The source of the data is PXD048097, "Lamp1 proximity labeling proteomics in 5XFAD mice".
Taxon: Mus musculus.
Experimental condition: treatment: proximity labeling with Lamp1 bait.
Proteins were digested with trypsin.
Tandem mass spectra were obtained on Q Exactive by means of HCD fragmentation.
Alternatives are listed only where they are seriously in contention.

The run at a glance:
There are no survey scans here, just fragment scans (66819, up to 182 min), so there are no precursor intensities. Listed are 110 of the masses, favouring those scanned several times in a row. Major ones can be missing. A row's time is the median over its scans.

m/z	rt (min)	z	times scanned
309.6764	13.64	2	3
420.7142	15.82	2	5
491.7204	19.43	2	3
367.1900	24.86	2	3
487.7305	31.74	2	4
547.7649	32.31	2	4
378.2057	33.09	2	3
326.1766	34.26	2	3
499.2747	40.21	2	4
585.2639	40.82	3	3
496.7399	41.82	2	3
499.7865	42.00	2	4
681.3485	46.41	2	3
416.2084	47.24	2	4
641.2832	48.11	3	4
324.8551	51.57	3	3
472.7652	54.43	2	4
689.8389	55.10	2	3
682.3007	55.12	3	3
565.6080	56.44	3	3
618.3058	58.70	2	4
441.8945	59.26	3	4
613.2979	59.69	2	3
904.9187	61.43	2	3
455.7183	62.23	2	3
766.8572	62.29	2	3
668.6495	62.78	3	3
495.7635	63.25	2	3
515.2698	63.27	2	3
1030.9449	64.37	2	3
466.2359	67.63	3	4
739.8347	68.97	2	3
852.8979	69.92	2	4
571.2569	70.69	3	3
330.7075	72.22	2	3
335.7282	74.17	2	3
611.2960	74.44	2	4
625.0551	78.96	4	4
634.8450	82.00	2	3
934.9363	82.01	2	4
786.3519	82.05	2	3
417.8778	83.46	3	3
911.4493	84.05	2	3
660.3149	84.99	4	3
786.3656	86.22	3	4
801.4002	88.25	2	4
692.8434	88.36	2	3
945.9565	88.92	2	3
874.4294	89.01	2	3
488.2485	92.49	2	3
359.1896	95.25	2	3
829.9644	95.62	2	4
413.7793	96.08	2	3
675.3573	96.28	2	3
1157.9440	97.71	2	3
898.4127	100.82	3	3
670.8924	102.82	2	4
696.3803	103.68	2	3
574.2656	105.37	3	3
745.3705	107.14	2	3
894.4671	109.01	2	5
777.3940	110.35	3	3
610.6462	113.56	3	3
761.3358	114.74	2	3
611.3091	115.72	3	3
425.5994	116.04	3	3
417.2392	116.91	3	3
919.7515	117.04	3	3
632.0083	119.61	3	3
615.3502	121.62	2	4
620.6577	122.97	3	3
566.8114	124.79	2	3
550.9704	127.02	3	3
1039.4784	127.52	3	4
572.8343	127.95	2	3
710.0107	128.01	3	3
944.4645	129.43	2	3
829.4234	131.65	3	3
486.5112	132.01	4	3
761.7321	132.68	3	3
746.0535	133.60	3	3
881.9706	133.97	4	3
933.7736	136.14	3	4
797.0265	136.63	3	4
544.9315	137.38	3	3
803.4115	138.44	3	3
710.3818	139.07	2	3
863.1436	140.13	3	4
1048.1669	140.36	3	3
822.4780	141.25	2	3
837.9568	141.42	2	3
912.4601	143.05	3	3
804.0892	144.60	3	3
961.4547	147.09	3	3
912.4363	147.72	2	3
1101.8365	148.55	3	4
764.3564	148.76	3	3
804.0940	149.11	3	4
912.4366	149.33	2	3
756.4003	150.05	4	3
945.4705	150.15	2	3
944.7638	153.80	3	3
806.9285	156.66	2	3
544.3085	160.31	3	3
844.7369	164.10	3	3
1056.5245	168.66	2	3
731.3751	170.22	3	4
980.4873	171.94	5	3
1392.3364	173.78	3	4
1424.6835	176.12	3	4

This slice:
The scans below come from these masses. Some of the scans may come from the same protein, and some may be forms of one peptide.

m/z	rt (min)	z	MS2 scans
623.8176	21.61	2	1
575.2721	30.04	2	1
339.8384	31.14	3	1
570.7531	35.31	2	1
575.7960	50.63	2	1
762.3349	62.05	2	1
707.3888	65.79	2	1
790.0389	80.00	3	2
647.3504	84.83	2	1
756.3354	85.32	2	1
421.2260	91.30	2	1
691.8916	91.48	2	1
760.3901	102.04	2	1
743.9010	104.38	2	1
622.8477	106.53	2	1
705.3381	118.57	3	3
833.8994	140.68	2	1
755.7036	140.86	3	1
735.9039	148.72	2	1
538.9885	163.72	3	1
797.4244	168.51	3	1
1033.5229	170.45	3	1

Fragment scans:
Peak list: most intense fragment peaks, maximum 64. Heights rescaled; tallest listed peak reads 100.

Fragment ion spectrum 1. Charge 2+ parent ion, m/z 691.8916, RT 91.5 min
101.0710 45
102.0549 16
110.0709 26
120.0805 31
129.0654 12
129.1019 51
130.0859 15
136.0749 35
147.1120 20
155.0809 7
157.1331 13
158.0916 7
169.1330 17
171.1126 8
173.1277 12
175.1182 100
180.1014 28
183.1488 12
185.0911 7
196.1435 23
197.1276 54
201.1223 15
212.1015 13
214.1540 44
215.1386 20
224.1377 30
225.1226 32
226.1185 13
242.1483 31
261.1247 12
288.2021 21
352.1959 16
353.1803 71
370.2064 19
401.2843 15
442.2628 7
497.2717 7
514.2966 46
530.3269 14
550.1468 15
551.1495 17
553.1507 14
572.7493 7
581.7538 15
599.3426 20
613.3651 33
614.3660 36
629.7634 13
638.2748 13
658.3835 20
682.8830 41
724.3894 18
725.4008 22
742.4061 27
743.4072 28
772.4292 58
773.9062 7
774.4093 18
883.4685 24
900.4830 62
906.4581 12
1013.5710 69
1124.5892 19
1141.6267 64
Annotation: 101.07 is a1 | 102.05 is immonium E | 158.09 is y1-NH3 | 175.12 is y1 | 214.15 is a2 | 224.14 is b2-H2O | 225.12 is b2-NH3 | 242.15 is b2 | 288.20 is y2 | 352.20 is b3-H2O | 353.18 is b3-NH3 | 370.21 is b3 | 401.28 is y3 | 530.33 is y4 | 658.38 is y5 | 682.88 is parent-H2O++ | 772.43 is y6 | 883.47 is y7-NH3 | 900.48 is y7 | 1013.57 is y8 | 1124.59 is y9-NH3 | 1141.63 is y9
Candidate: QLQLQNQEILR (99%)

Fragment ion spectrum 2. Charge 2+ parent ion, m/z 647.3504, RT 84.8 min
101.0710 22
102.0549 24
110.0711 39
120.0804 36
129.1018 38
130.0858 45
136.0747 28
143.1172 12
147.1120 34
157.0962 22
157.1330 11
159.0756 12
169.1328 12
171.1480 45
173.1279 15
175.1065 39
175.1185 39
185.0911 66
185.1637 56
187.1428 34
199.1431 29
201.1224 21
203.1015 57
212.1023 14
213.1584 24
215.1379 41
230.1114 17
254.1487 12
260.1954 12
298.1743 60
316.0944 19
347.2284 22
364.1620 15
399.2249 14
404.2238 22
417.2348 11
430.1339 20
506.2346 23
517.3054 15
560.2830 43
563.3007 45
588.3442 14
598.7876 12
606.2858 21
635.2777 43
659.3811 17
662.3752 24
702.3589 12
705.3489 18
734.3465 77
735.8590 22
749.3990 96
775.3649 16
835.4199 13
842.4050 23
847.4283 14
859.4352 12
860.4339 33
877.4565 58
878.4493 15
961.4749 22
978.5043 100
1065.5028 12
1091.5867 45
Annotation: 101.07 is immonium Q | 102.05 is immonium E | 129.10 is y1-H2O | 130.09 is y1-NH3 | 147.11 is y1 | 173.13 is SL-CO internal | 175.11 is a2 | 185.09 is b2-H2O | 187.14 is TL-CO internal | 201.12 is SL internal | 203.10 is b2 | 212.10 is TQ-H2O internal | 215.14 is TL internal | 230.11 is TQ internal | 260.20 is y2 | 298.17 is b3-H2O | 347.23 is y3 | 399.22 is b4-H2O | 417.23 is b4 | 563.30 is y5 | 749.40 is y7 | 860.43 is y8-NH3 | 877.46 is y8 | 961.47 is y9-NH3 | 978.50 is y9 | 1091.59 is y10
Candidate: TTLTQSVSESLK (99%)
Likely also present: EGM(ox)NIVEAMER, 2+, precursor 647.79. Ions: 175.12 is y1 | 506.23 is y4 | 635.28 is y5 | 734.35 is y6 | 847.43 is y7

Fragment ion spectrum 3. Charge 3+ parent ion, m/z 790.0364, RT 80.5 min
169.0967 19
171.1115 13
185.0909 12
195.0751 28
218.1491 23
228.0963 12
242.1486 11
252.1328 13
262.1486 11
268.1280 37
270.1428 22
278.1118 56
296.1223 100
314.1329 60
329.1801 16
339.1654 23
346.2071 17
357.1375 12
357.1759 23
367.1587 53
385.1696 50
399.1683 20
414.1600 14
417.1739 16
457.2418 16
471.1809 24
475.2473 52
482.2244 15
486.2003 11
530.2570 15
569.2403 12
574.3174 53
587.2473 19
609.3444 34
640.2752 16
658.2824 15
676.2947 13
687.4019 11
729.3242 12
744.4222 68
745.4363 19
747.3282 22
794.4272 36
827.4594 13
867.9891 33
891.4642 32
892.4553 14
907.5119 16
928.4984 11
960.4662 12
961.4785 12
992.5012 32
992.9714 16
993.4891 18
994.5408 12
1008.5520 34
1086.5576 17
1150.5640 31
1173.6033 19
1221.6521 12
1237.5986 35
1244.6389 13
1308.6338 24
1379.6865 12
Annotation: 169.10 is AP internal | 171.11 is GL internal | 185.09 is a2 | 195.08 is b2-H2O | 218.15 is y2 | 252.13 is TAP-H2O internal | 270.14 is TAP internal | 296.12 is b3-H2O | 314.13 is b3 | 329.18 is y3-NH3 | 346.21 is y3 | 357.18 is a4 | 367.16 is b4-H2O | 385.17 is b4 | 457.24 is y4-H2O | 475.25 is y4 | 482.22 is b5 | 574.32 is y5 | 687.40 is y6 | 744.42 is y7 | 827.46 is y8-CH4SO | 891.46 is y8 | 992.50 is y9 | 1150.56 is y11 | 1173.60 is y12-CH4SO | 1237.60 is y12 | 1244.64 is y13-CH4SO | 1308.63 is y13 | 1379.69 is y14
Candidate: (pyro)-QTTAPATM(ox)STAASGTTM(ox)GLVEQAK (99%)

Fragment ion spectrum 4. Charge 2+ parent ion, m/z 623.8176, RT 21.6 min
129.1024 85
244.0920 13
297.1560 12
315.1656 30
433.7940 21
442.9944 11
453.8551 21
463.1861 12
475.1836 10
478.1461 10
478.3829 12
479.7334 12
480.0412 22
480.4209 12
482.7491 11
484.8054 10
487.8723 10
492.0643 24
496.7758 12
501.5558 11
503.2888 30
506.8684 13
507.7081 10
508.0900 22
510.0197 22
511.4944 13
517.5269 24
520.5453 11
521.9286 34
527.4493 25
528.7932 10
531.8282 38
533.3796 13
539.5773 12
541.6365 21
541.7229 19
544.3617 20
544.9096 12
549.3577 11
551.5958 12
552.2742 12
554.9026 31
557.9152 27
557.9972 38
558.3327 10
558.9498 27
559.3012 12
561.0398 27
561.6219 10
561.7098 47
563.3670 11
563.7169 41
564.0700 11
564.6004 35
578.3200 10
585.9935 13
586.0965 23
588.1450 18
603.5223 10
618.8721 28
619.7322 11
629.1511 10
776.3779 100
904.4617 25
Annotation: 129.10 is y1-H2O | 244.09 is b3 | 776.38 is y7 | 904.46 is y8
Candidate: ADGVKPQ(deam)TNSTK (30%); ADGVKPQTN(deam)STK (15%)

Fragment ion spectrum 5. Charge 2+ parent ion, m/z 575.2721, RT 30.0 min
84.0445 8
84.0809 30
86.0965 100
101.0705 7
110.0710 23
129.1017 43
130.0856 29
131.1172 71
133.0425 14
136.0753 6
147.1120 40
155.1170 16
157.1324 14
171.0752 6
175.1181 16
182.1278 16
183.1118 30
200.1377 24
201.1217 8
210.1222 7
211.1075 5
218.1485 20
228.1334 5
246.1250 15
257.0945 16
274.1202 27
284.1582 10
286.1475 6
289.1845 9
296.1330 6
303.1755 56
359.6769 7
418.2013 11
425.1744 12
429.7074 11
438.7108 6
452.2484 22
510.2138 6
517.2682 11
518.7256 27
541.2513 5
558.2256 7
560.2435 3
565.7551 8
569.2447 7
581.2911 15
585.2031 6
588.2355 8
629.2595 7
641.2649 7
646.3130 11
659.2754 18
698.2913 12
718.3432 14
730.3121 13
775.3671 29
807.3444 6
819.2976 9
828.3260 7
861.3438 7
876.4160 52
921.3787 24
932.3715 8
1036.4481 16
Annotation: 84.04 is immonium E-H2O | 84.08 is immonium K-NH3 | 86.10 is immonium L/I | 110.07 is immonium H | 129.10 is y1-H2O | 130.09 is y1-NH3 | 133.04 is immonium C(cam) | 136.08 is immonium Y | 147.11 is y1 | 200.14 is y2-H2O | 201.12 is y2-NH3 | 218.15 is y2 | 246.13 is a2 | 274.12 is b2 | 289.18 is y3 | 296.13 is TGH internal | 359.68 is y6++ | 425.17 is TGHE internal | 429.71 is y8-H2O++ | 438.71 is y8++ | 452.25 is y4 | 510.21 is y9-NH3++ | 518.73 is y9++ | 541.25 is a5 | 569.24 is b5 | 581.29 is y5 | 698.29 is b6 | 718.34 is y6 | 775.37 is y7 | 861.34 is b7 | 876.42 is y8 | 1036.45 is y9
Candidate: LC(cam)TGHEYAAK (99%)

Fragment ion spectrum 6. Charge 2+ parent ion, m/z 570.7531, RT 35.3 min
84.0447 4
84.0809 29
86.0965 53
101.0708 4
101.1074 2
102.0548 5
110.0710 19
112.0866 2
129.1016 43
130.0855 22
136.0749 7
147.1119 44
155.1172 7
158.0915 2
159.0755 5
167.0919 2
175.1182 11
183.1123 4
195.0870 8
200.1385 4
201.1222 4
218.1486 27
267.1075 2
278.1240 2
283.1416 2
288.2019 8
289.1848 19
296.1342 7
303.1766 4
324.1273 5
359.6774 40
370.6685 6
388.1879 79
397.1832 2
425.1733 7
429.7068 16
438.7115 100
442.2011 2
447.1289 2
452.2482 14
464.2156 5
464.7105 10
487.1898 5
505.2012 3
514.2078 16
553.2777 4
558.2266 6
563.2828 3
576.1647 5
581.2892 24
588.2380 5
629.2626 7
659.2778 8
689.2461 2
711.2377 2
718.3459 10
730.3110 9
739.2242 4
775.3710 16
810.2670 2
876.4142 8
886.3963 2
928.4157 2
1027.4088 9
Against scan 5, this peptide measures about 9.04 Da lighter. Shared peaks include scan 5's y3, y4, y5, y6, y6++, y7, y8 and y8++. Moved by the same mass, divided by the ion's charge: that scan's b6 to 689.25, y9 to 1027.41, y9++ to 514.21.
Annotation: 84.04 is immonium E-H2O | 84.08 is immonium K-NH3 | 86.10 is immonium L/I | 101.11 is immonium K | 102.05 is immonium E | 110.07 is immonium H | 129.10 is y1-H2O | 130.09 is y1-NH3 | 136.07 is immonium Y | 147.11 is y1 | 159.08 is TG internal | 167.09 is GH-CO internal | 195.09 is GH internal | 200.14 is y2-H2O | 201.12 is y2-NH3 | 218.15 is y2 | 267.11 is HE internal | 278.12 is TGH-H2O internal | 289.18 is y3 | 296.13 is TGH internal | 324.13 is GHE internal | 359.68 is y6++ | 388.19 is y7++ | 425.17 is TGHE internal | 429.71 is y8-H2O++ | 438.71 is y8++ | 447.13 is C(triox)TGH internal | 452.25 is y4 | 487.19 is GHEY internal | 505.20 is y9-H2O++ | 514.21 is y9++ | 563.28 is y5-H2O | 581.29 is y5 | 689.25 is b6 | 718.35 is y6 | 775.37 is y7 | 876.41 is y8 | 1027.41 is y9
Candidate: LC(triox)TGHEYAAK (90%)

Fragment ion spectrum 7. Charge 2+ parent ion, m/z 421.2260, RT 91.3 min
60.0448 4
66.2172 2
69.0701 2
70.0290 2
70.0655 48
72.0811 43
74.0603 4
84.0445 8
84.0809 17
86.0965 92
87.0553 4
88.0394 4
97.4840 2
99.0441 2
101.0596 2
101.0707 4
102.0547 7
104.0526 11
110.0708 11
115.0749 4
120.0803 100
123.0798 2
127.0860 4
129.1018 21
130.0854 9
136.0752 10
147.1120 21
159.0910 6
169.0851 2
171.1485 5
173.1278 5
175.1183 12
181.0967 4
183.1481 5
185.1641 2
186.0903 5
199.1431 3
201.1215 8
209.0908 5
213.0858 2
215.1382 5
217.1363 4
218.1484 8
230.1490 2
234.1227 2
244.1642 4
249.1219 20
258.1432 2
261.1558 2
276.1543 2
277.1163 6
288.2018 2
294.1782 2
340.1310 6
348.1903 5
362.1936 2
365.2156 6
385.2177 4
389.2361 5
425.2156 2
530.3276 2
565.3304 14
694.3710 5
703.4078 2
Annotation: 60.04 is immonium S | 84.04 is immonium E-H2O | 84.08 is immonium K-NH3 | 86.10 is immonium L/I | 102.05 is immonium E | 120.08 is immonium F | 129.10 is y1-H2O | 130.09 is y1-NH3 | 147.11 is y1 | 201.12 is y2-NH3 | 218.15 is y2 | 249.12 is a2 | 261.16 is LF internal | 277.12 is b2 | 348.19 is y3-NH3 | 365.22 is y3 | 565.33 is y5 | 694.37 is y6
Candidate: FESLFAK (98%)

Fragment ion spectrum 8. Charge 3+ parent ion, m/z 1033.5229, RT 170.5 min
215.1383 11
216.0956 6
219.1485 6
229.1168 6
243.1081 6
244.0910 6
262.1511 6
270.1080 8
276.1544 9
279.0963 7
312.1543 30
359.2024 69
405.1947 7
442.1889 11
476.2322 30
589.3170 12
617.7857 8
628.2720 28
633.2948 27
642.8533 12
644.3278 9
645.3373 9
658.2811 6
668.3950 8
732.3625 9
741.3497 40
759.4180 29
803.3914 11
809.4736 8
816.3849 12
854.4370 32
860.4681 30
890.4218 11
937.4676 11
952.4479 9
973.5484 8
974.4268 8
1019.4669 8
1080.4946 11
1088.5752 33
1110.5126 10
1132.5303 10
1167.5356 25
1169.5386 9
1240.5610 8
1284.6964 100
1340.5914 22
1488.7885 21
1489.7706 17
Annotation: 215.14 is b2 | 270.11 is PGD internal | 276.15 is y2 | 312.15 is PVD internal | 405.19 is y3 | 442.19 is PGDTA internal | 476.23 is y4 | 589.32 is y5 | 628.27 is PGDTAW internal | 642.85 is y12++ | 759.42 is y7 | 860.47 is y8 | 937.47 is b9-H2O | 973.55 is y9 | 1088.58 is y10 | 1284.70 is y12 | 1488.79 is y14
Candidate: TIPGDTAWLLYDTYGFPVDLTGLIAEEK (90%)

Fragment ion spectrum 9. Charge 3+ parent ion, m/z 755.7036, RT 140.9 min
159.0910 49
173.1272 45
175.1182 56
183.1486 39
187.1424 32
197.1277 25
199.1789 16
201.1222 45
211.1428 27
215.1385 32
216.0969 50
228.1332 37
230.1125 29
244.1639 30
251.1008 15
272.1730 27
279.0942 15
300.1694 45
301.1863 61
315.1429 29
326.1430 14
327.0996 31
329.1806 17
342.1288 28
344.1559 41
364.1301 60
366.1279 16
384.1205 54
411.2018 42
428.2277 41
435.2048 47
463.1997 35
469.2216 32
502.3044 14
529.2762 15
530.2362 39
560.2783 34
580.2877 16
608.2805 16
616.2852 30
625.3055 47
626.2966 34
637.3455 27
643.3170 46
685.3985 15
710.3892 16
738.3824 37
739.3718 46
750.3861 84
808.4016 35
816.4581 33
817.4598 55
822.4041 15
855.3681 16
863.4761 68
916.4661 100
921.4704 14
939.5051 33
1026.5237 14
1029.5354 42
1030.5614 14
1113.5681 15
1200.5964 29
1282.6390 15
Annotation: 175.12 is y1 | 187.14 is a2 | 197.13 is b2-H2O | 215.14 is b2 | 750.39 is y6 | 855.37 is b8 | 863.48 is y7 | 1026.52 is y8 | 1113.57 is y9 | 1200.60 is y10
Candidate: LTSPDPEDPLSSYINANYIR (90%)

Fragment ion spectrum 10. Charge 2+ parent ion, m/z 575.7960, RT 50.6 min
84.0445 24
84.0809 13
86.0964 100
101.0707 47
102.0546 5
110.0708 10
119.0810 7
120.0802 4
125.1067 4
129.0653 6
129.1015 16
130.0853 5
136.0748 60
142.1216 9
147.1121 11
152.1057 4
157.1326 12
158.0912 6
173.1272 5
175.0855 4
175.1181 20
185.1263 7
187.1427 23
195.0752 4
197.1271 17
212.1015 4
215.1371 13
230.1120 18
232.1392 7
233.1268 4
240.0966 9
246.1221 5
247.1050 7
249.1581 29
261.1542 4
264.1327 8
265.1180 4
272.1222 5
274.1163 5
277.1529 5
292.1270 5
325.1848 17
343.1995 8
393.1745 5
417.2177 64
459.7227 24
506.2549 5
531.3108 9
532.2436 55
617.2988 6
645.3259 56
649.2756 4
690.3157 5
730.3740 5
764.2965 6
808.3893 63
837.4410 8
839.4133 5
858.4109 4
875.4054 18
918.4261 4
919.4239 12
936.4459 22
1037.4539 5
Annotation: 84.04 is immonium Q-NH3 | 86.10 is immonium L/I | 101.07 is immonium Q | 136.07 is immonium Y | 158.09 is y1-NH3 | 175.12 is y1 | 187.14 is a2 | 197.13 is b2-H2O | 212.10 is TQ-H2O internal | 215.14 is b2 | 230.11 is TQ internal | 232.14 is y2 | 249.16 is YI-CO internal | 264.13 is QY-CO internal | 277.15 is YI internal | 292.13 is QY internal | 325.18 is b3-H2O | 343.20 is b3 | 393.17 is TQY internal | 417.22 is y4 | 459.72 is y8-H2O++ | 506.25 is b4 | 532.24 is y5 | 645.33 is y6 | 808.39 is y7 | 918.43 is y8-H2O | 919.42 is y8-NH3 | 936.45 is y8
Candidate: LTQYIDGQGR (99%)

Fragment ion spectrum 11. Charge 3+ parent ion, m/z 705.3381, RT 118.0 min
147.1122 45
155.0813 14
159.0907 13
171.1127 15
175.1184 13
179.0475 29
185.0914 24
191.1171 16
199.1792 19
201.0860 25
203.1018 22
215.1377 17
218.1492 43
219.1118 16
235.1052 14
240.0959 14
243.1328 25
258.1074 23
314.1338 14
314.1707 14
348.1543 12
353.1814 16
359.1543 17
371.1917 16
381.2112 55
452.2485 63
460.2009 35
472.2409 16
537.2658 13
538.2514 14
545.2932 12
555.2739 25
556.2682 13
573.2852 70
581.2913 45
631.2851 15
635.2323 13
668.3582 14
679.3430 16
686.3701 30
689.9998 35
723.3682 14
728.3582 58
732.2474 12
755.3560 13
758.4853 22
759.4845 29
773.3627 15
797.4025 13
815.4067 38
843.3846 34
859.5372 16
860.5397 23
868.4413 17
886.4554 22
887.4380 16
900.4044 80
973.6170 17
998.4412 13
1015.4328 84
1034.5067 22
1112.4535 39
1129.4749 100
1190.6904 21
Annotation: 147.11 is y1 | 171.11 is AV internal | 185.09 is b2-H2O | 201.09 is EA internal | 203.10 is b2 | 215.14 is IE-CO internal | 218.15 is y2 | 235.11 is AY internal | 240.10 is EQ-H2O internal | 243.13 is IE internal | 258.11 is EQ internal | 314.13 is b3-H2O | 314.17 is IEA internal | 348.15 is FEA internal | 353.18 is EQL-H2O internal | 359.15 is TEQ internal | 371.19 is EQL internal | 381.21 is y3 | 452.25 is y4 | 460.20 is b4 | 472.24 is TEQL internal | 545.29 is a5 | 555.27 is b5-H2O | 573.29 is b5 | 581.29 is y5 | 668.36 is b6-H2O | 686.37 is b6 | 728.36 is y6 | 797.40 is b7-H2O | 815.41 is b7 | 843.38 is y7 | 868.44 is b8-H2O | 886.46 is b8 | 900.40 is y8 | 1015.43 is y9 | 1112.45 is y10-NH3 | 1129.47 is y10
Candidate: TTEQLIEAVNN(deam)GDFEAYAK (99%)

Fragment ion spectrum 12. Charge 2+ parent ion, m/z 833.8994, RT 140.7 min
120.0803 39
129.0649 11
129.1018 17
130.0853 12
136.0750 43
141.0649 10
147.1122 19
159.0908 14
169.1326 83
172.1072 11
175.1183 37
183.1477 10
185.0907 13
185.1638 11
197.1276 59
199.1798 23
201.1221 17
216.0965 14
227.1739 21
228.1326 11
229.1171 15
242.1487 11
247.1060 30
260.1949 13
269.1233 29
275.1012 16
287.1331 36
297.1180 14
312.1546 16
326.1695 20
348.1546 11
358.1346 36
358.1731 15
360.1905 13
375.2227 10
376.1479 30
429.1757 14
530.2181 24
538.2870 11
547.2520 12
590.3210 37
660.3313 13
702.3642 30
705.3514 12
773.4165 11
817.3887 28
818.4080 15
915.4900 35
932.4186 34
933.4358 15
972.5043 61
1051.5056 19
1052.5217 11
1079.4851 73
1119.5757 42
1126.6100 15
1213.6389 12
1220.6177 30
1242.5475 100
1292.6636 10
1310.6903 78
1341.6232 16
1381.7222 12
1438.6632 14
Annotation: 120.08 is immonium F | 136.08 is immonium Y | 159.09 is immonium W | 175.12 is y1 | 201.12 is a2 | 229.12 is b2 | 312.15 is DPV internal | 326.17 is b3 | 360.19 is PVY internal | 702.36 is y5 | 817.39 is y6 | 932.42 is y7 | 1242.55 is y9 | 1341.62 is y10 | 1438.66 is y11
Candidate: IDPVYFDDNWLNR (99%)
Likely also present: ASQAPSSFQLLYDLK, 2+, precursor 834.44. Ions: 147.11 is y1 | 260.19 is y2 | 287.13 is b3 | 358.17 is b4 | 375.22 is y3 | 538.29 is y4 | 1126.61 is y9 | 1213.64 is y10 | 1310.69 is y11 | 1381.72 is y12

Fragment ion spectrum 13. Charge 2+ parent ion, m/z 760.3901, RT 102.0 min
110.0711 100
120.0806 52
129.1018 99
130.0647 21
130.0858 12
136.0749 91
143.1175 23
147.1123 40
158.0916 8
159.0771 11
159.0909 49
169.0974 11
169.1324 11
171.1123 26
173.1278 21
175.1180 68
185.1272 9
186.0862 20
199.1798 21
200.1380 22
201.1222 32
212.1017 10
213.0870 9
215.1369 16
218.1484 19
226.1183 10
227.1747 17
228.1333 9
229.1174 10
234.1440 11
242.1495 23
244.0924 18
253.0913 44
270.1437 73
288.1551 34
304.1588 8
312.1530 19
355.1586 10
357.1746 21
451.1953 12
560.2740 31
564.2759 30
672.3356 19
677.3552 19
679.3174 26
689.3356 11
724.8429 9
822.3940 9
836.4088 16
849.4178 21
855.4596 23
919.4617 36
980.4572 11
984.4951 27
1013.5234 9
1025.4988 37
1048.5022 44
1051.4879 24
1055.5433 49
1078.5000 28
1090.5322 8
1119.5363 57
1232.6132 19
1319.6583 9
Annotation: 158.09 is y1-NH3 | 175.12 is y1 | 270.14 is b3-H2O | 288.16 is b3 | 304.16 is y2 | 451.20 is y3 | 560.27 is y9++ | 564.28 is y4 | 677.36 is y5 | 855.46 is y7-CH4SO | 919.46 is y7 | 1048.50 is y8 | 1055.54 is y9-CH4SO | 1119.54 is y9 | 1232.61 is y10
Candidate: SSLLAENQILM(ox)ER (95%)

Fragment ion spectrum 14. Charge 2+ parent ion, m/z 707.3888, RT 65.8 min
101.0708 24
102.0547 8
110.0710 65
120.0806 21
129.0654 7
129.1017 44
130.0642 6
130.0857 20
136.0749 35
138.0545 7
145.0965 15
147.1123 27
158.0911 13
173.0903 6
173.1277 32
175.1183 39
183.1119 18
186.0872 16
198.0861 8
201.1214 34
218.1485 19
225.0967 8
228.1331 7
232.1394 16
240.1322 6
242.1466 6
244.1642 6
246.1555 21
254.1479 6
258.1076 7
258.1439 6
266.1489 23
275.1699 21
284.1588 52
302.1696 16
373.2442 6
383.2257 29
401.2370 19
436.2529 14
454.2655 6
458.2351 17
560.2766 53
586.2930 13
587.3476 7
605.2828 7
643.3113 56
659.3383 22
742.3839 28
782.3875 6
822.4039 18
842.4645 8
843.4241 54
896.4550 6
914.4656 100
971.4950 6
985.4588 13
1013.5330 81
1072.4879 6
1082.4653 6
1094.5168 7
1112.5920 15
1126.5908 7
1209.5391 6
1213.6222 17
Annotation: 101.07 is immonium Q | 102.05 is immonium E | 145.10 is AT-CO internal | 158.09 is y1-NH3 | 173.09 is AT internal | 173.13 is a2 | 175.12 is y1 | 183.11 is b2-H2O | 186.09 is GQ internal | 201.12 is b2 | 240.13 is TVG-H2O internal | 258.14 is TVG internal | 284.16 is b3-H2O | 302.17 is b3 | 373.24 is a4 | 383.23 is b4-H2O | 401.24 is b4 | 458.24 is y4 | 586.29 is y5 | 643.31 is y6 | 742.38 is y7 | 843.42 is y8 | 896.46 is y9-H2O | 914.47 is y9 | 1013.53 is y10 | 1112.59 is y11
Candidate: VTTVVATVGQGPER (99%)

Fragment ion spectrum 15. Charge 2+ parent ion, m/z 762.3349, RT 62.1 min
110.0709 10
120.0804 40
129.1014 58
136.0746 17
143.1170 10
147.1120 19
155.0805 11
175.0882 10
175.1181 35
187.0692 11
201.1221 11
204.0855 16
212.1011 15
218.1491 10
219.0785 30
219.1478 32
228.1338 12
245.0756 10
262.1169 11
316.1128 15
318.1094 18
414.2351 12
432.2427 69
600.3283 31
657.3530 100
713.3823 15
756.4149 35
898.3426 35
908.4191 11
Annotation: no ion series assigned
Candidate: unassigned

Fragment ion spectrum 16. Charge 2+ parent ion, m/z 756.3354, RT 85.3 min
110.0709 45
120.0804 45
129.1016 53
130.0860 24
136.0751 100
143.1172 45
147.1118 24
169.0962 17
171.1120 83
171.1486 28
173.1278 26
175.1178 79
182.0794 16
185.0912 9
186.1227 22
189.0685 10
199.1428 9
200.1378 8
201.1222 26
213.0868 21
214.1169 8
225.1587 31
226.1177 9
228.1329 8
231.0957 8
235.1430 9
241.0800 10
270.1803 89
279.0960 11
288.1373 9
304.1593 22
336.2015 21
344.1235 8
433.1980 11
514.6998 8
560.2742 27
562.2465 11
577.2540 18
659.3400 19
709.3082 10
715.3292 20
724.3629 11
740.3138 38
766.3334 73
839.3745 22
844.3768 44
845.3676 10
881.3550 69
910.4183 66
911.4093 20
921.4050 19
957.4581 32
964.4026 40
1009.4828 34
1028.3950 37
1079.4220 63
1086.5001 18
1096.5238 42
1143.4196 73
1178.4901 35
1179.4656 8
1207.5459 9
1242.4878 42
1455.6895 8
Annotation: 120.08 is immonium F | 143.12 is a2 | 171.11 is b2 | 175.12 is y1 | 270.18 is b3 | 304.16 is y2 | 433.20 is y3 | 514.70 is y8++ | 562.25 is y4 | 709.31 is y5 | 766.33 is y6 | 881.36 is y7 | 1028.40 is y8 | 1079.42 is y9-CH4SO | 1143.42 is y9 | 1178.49 is y10-CH4SO | 1242.49 is y10
Candidate: GLVVDM(ox)N(deam)GFEEER (99%)

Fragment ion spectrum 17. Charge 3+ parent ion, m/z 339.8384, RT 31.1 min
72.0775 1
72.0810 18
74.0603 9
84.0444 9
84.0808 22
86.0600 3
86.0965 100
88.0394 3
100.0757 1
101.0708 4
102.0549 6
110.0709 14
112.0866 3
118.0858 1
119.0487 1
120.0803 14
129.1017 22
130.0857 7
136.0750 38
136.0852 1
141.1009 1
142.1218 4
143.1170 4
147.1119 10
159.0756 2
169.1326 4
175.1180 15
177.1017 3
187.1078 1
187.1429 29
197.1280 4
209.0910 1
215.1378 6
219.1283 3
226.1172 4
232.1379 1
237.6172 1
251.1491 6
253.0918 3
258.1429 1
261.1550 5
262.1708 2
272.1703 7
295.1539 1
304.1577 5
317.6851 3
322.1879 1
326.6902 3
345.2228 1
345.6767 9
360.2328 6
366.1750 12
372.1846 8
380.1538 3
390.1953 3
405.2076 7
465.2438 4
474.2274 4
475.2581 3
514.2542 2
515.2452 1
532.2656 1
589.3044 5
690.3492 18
Annotation: 72.08 is immonium V | 74.06 is y1++ | 84.04 is immonium E-H2O | 84.08 is immonium K-NH3 | 86.10 is immonium L/I | 88.04 is immonium D | 102.05 is immonium E | 110.07 is immonium H | 129.10 is y1-H2O | 130.09 is y1-NH3 | 136.08 is immonium Y | 147.11 is y1 | 251.15 is b2 | 253.09 is HD internal | 261.16 is y2 | 366.18 is b3 | 372.18 is y3-H2O | 390.20 is y3 | 465.24 is b4
Candidate: LHDVYENK (98%)

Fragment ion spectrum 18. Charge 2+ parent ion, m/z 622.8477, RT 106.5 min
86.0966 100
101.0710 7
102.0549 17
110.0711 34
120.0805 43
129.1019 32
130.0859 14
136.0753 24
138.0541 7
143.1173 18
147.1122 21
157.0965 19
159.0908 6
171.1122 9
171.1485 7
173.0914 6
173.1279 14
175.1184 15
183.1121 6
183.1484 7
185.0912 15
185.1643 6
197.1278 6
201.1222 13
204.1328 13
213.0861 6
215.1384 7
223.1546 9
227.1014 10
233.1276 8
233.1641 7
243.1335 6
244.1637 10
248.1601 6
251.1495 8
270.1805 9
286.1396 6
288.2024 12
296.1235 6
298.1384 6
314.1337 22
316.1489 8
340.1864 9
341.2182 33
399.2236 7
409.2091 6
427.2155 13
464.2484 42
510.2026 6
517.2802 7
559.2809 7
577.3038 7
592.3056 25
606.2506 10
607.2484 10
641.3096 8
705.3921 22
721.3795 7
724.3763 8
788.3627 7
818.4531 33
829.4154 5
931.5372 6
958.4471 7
Annotation: 86.10 is immonium L/I | 102.05 is immonium E | 129.10 is y1-H2O | 130.09 is y1-NH3 | 136.08 is immonium Y | 147.11 is y1 | 157.10 is a2 | 185.09 is b2 | 204.13 is y2 | 286.14 is a3 | 296.12 is b3-H2O | 314.13 is b3 | 340.19 is PEL internal | 399.22 is a4 | 409.21 is b4-H2O | 427.22 is b4 | 464.25 is y4 | 592.31 is y6 | 705.39 is y7
Candidate: SPELLLGAPYGK (99%)

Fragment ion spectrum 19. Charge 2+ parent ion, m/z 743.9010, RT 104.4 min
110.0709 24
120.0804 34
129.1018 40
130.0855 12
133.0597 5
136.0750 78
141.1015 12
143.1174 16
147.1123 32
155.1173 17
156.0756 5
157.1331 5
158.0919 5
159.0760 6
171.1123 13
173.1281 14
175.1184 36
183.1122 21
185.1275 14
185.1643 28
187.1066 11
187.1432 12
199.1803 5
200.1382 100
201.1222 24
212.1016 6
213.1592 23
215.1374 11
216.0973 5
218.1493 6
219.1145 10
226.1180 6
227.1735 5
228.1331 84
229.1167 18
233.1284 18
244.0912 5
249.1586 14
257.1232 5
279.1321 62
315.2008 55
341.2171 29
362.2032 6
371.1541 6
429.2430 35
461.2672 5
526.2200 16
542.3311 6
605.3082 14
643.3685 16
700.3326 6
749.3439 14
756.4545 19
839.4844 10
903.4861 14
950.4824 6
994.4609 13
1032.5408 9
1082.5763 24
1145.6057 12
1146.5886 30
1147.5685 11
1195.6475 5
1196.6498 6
Annotation: 129.10 is y1-H2O | 130.09 is y1-NH3 | 147.11 is y1 | 200.14 is a2 | 201.12 is y2-NH3 | 218.15 is y2 | 228.13 is b2 | 315.20 is y3 | 341.22 is b3 | 429.24 is y4 | 542.33 is y5 | 643.37 is y6 | 756.45 is y7 | 903.49 is y8 | 1032.54 is y9 | 1082.58 is y10-CH4SO | 1146.59 is y10
Candidate: NLINQ(deam)M(ox)LTINPAK (85%); NLIN(deam)QM(ox)LTINPAK (15%)

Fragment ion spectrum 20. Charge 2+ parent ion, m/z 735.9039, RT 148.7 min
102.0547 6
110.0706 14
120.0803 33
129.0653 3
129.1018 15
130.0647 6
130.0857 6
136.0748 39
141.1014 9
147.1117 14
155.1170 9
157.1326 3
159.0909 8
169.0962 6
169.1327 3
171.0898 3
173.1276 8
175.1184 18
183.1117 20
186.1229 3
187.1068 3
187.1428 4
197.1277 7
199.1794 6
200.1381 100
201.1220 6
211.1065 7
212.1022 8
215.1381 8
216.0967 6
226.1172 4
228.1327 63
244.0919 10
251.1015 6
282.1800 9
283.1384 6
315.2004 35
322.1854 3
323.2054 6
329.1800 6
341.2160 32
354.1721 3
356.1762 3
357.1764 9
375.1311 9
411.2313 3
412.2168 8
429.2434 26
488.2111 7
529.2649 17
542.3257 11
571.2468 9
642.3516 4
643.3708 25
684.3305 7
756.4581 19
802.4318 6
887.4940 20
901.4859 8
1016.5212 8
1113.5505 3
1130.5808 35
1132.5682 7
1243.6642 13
Against scan 19, this peptide measures about 15.99 Da lighter. Recurring here: that scan's b2, b3, y1, y3, y4, y5, y6 and y7. Shifted by that mass: scan 19's y8 to 887.49, y10 to 1130.58.
Annotation: 129.10 is y1-H2O | 130.09 is y1-NH3 | 141.10 is PA-CO internal | 147.11 is y1 | 169.10 is PA internal | 187.14 is LT-CO internal | 197.13 is LT-H2O internal | 200.14 is a2 | 201.12 is y2-NH3 | 211.11 is b2-NH3 | 212.10 is NP internal | 215.14 is LT internal | 216.10 is NQ(deam)-CO internal | 228.13 is b2 | 244.09 is NQ(deam) internal | 283.14 is NPA internal | 315.20 is y3 | 323.21 is b3-H2O | 329.18 is TIN internal | 341.22 is b3 | 357.18 is INQ(deam) internal | 375.13 is NQ(deam)M internal | 411.23 is y4-H2O | 412.22 is y4-NH3 | 429.24 is y4 | 488.21 is INQ(deam)M internal | 542.33 is y5 | 643.37 is y6 | 756.46 is y7 | 887.49 is y8 | 1113.55 is y10-NH3 | 1130.58 is y10 | 1243.66 is y11
Candidate: NLINQ(deam)MLTINPAK (85%); NLIN(deam)QMLTINPAK (10%)

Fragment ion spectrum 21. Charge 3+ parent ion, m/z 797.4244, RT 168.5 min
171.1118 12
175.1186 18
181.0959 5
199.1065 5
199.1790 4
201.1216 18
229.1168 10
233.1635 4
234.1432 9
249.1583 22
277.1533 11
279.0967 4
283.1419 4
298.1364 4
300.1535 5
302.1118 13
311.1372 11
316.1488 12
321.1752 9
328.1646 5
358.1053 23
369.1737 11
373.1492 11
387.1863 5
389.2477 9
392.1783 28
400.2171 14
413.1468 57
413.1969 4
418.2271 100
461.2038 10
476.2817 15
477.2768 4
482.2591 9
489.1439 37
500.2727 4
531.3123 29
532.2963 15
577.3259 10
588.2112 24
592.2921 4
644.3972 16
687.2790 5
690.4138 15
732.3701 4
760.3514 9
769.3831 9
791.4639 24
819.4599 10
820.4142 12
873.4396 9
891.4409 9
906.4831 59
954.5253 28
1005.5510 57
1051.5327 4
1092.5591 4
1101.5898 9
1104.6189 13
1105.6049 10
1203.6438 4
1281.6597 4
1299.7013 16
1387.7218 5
Annotation: 234.14 is y2 | 249.16 is a2 | 277.15 is b2 | 298.14 is DLS-H2O internal | 300.15 is IDA internal | 316.15 is DLS internal | 321.18 is y3 | 387.19 is SIDA internal | 392.18 is b3 | 400.22 is y4-H2O | 418.23 is y4 | 531.31 is y5 | 592.29 is b5 | 644.40 is y6 | 769.38 is PTFYFL internal | 791.46 is y7 | 820.41 is b7 | 873.44 is b8-H2O | 891.44 is b8 | 954.53 is y8 | 1101.59 is y9 | 1299.70 is y11
Candidate: IYDLSIDALSPTFYFLLPSSK (99%)

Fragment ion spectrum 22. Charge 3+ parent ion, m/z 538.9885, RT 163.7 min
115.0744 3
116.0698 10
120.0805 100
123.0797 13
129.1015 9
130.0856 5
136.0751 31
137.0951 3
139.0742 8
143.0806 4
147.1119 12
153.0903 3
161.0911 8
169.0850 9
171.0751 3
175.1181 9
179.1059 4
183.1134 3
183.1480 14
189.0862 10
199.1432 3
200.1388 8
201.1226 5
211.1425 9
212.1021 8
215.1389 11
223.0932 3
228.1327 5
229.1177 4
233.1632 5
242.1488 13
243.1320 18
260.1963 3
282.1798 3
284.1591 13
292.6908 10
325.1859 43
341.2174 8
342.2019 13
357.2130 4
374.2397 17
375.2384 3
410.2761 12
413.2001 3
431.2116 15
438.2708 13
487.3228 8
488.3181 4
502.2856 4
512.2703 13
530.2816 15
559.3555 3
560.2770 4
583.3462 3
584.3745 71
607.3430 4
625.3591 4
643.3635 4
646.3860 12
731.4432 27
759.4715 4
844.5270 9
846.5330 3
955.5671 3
Annotation: 120.08 is immonium F | 129.10 is y1-H2O | 130.09 is y1-NH3 | 147.11 is y1 | 161.09 is a2 | 171.08 is b2-H2O | 183.15 is PI-CO internal | 189.09 is b2 | 200.14 is IN-CO internal | 201.12 is EV-CO internal | 211.14 is PI internal | 215.14 is TL internal | 228.13 is IN internal | 229.12 is EV internal | 242.15 is LQ internal | 243.13 is LE internal | 260.20 is y2 | 284.16 is b3-H2O | 292.69 is y5++ | 325.19 is PIN internal | 341.22 is VLQ internal | 342.20 is LEV internal | 357.21 is y3-NH3 | 374.24 is y3 | 413.20 is b4-H2O | 431.21 is b4 | 438.27 is PINI internal | 487.32 is y4 | 502.29 is a5 | 512.27 is b5-H2O | 530.28 is b5 | 584.37 is y5 | 625.36 is b6-H2O | 643.36 is b6 | 731.44 is y6 | 844.53 is y7 | 955.57 is y8-NH3
Candidate: STLEVLQLFPINIK (99%)

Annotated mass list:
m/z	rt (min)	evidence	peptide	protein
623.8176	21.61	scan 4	ADGVKPQ(deam)TNSTK (only a guess)	Camk2b, if the peptide is right
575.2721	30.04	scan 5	LC(cam)TGHEYAAK	Camk2b
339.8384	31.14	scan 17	LHDVYENK	Brsk1 (or a close relative)
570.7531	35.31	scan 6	LC(triox)TGHEYAAK	Camk2b
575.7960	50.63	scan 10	LTQYIDGQGR	Camk2b (or a close relative)
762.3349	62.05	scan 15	unknown	-
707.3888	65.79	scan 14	VTTVVATVGQGPER	Gsk3a
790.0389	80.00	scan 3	(pyro)-QTTAPATM(ox)STAASGTTM(ox)GLVEQAK	Camk2b
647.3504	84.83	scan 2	TTLTQSVSESLK	Cmpk2
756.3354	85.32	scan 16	GLVVDM(ox)N(deam)GFEEER	Aars1
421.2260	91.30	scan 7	FESLFAK	Abca3
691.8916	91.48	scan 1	QLQLQNQEILR	Skt
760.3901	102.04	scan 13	SSLLAENQILM(ox)ER	Hook3
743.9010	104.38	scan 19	NLINQ(deam)M(ox)LTINPAK (site uncertain)	Camk2b (or a close relative)
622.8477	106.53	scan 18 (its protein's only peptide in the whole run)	SPELLLGAPYGK	Cdkl5 (rests on one peptide)
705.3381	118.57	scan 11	TTEQLIEAVNN(deam)GDFEAYAK	Camk2b
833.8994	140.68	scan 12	IDPVYFDDNWLNR	Hook3
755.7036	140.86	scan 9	LTSPDPEDPLSSYINANYIR	Ptpn5
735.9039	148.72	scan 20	NLINQ(deam)MLTINPAK (site uncertain)	Camk2b (or a close relative)
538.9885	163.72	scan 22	STLEVLQLFPINIK	Ubr4
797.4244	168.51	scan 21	IYDLSIDALSPTFYFLLPSSK	Ubr4
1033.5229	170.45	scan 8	TIPGDTAWLLYDTYGFPVDLTGLIAEEK	Aars1

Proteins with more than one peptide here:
- Scans 3, 5, 6, 10, 11, 19 and 20: 5 peptides of Calcium/calmodulin-dependent protein kinase type II subunit beta (Camk2b, P28652). These scans cover residues 34-43, 247-259, 319-342, 417-435 and 498-507 of its 542 residues. 2 of the peptides could also come from a close relative. Scan 4 may belong here too.
- Scans 8 and 16: 2 peptides of Alanine--tRNA ligase, cytoplasmic (Aars1, Q8BGQ7). These scans cover residues 405-445 of its 968 residues.
- Scans 12 and 13: 2 peptides of Protein Hook homolog 3 (Hook3, Q8BUK6). These scans cover residues 48-60 and 214-226 of its 718 residues.
- Scans 21 and 22: 2 peptides of E3 ubiquitin-protein ligase UBR4 (Ubr4, A2AN08). These scans cover residues 2023-2043 and 2137-2150 of its 5180 residues.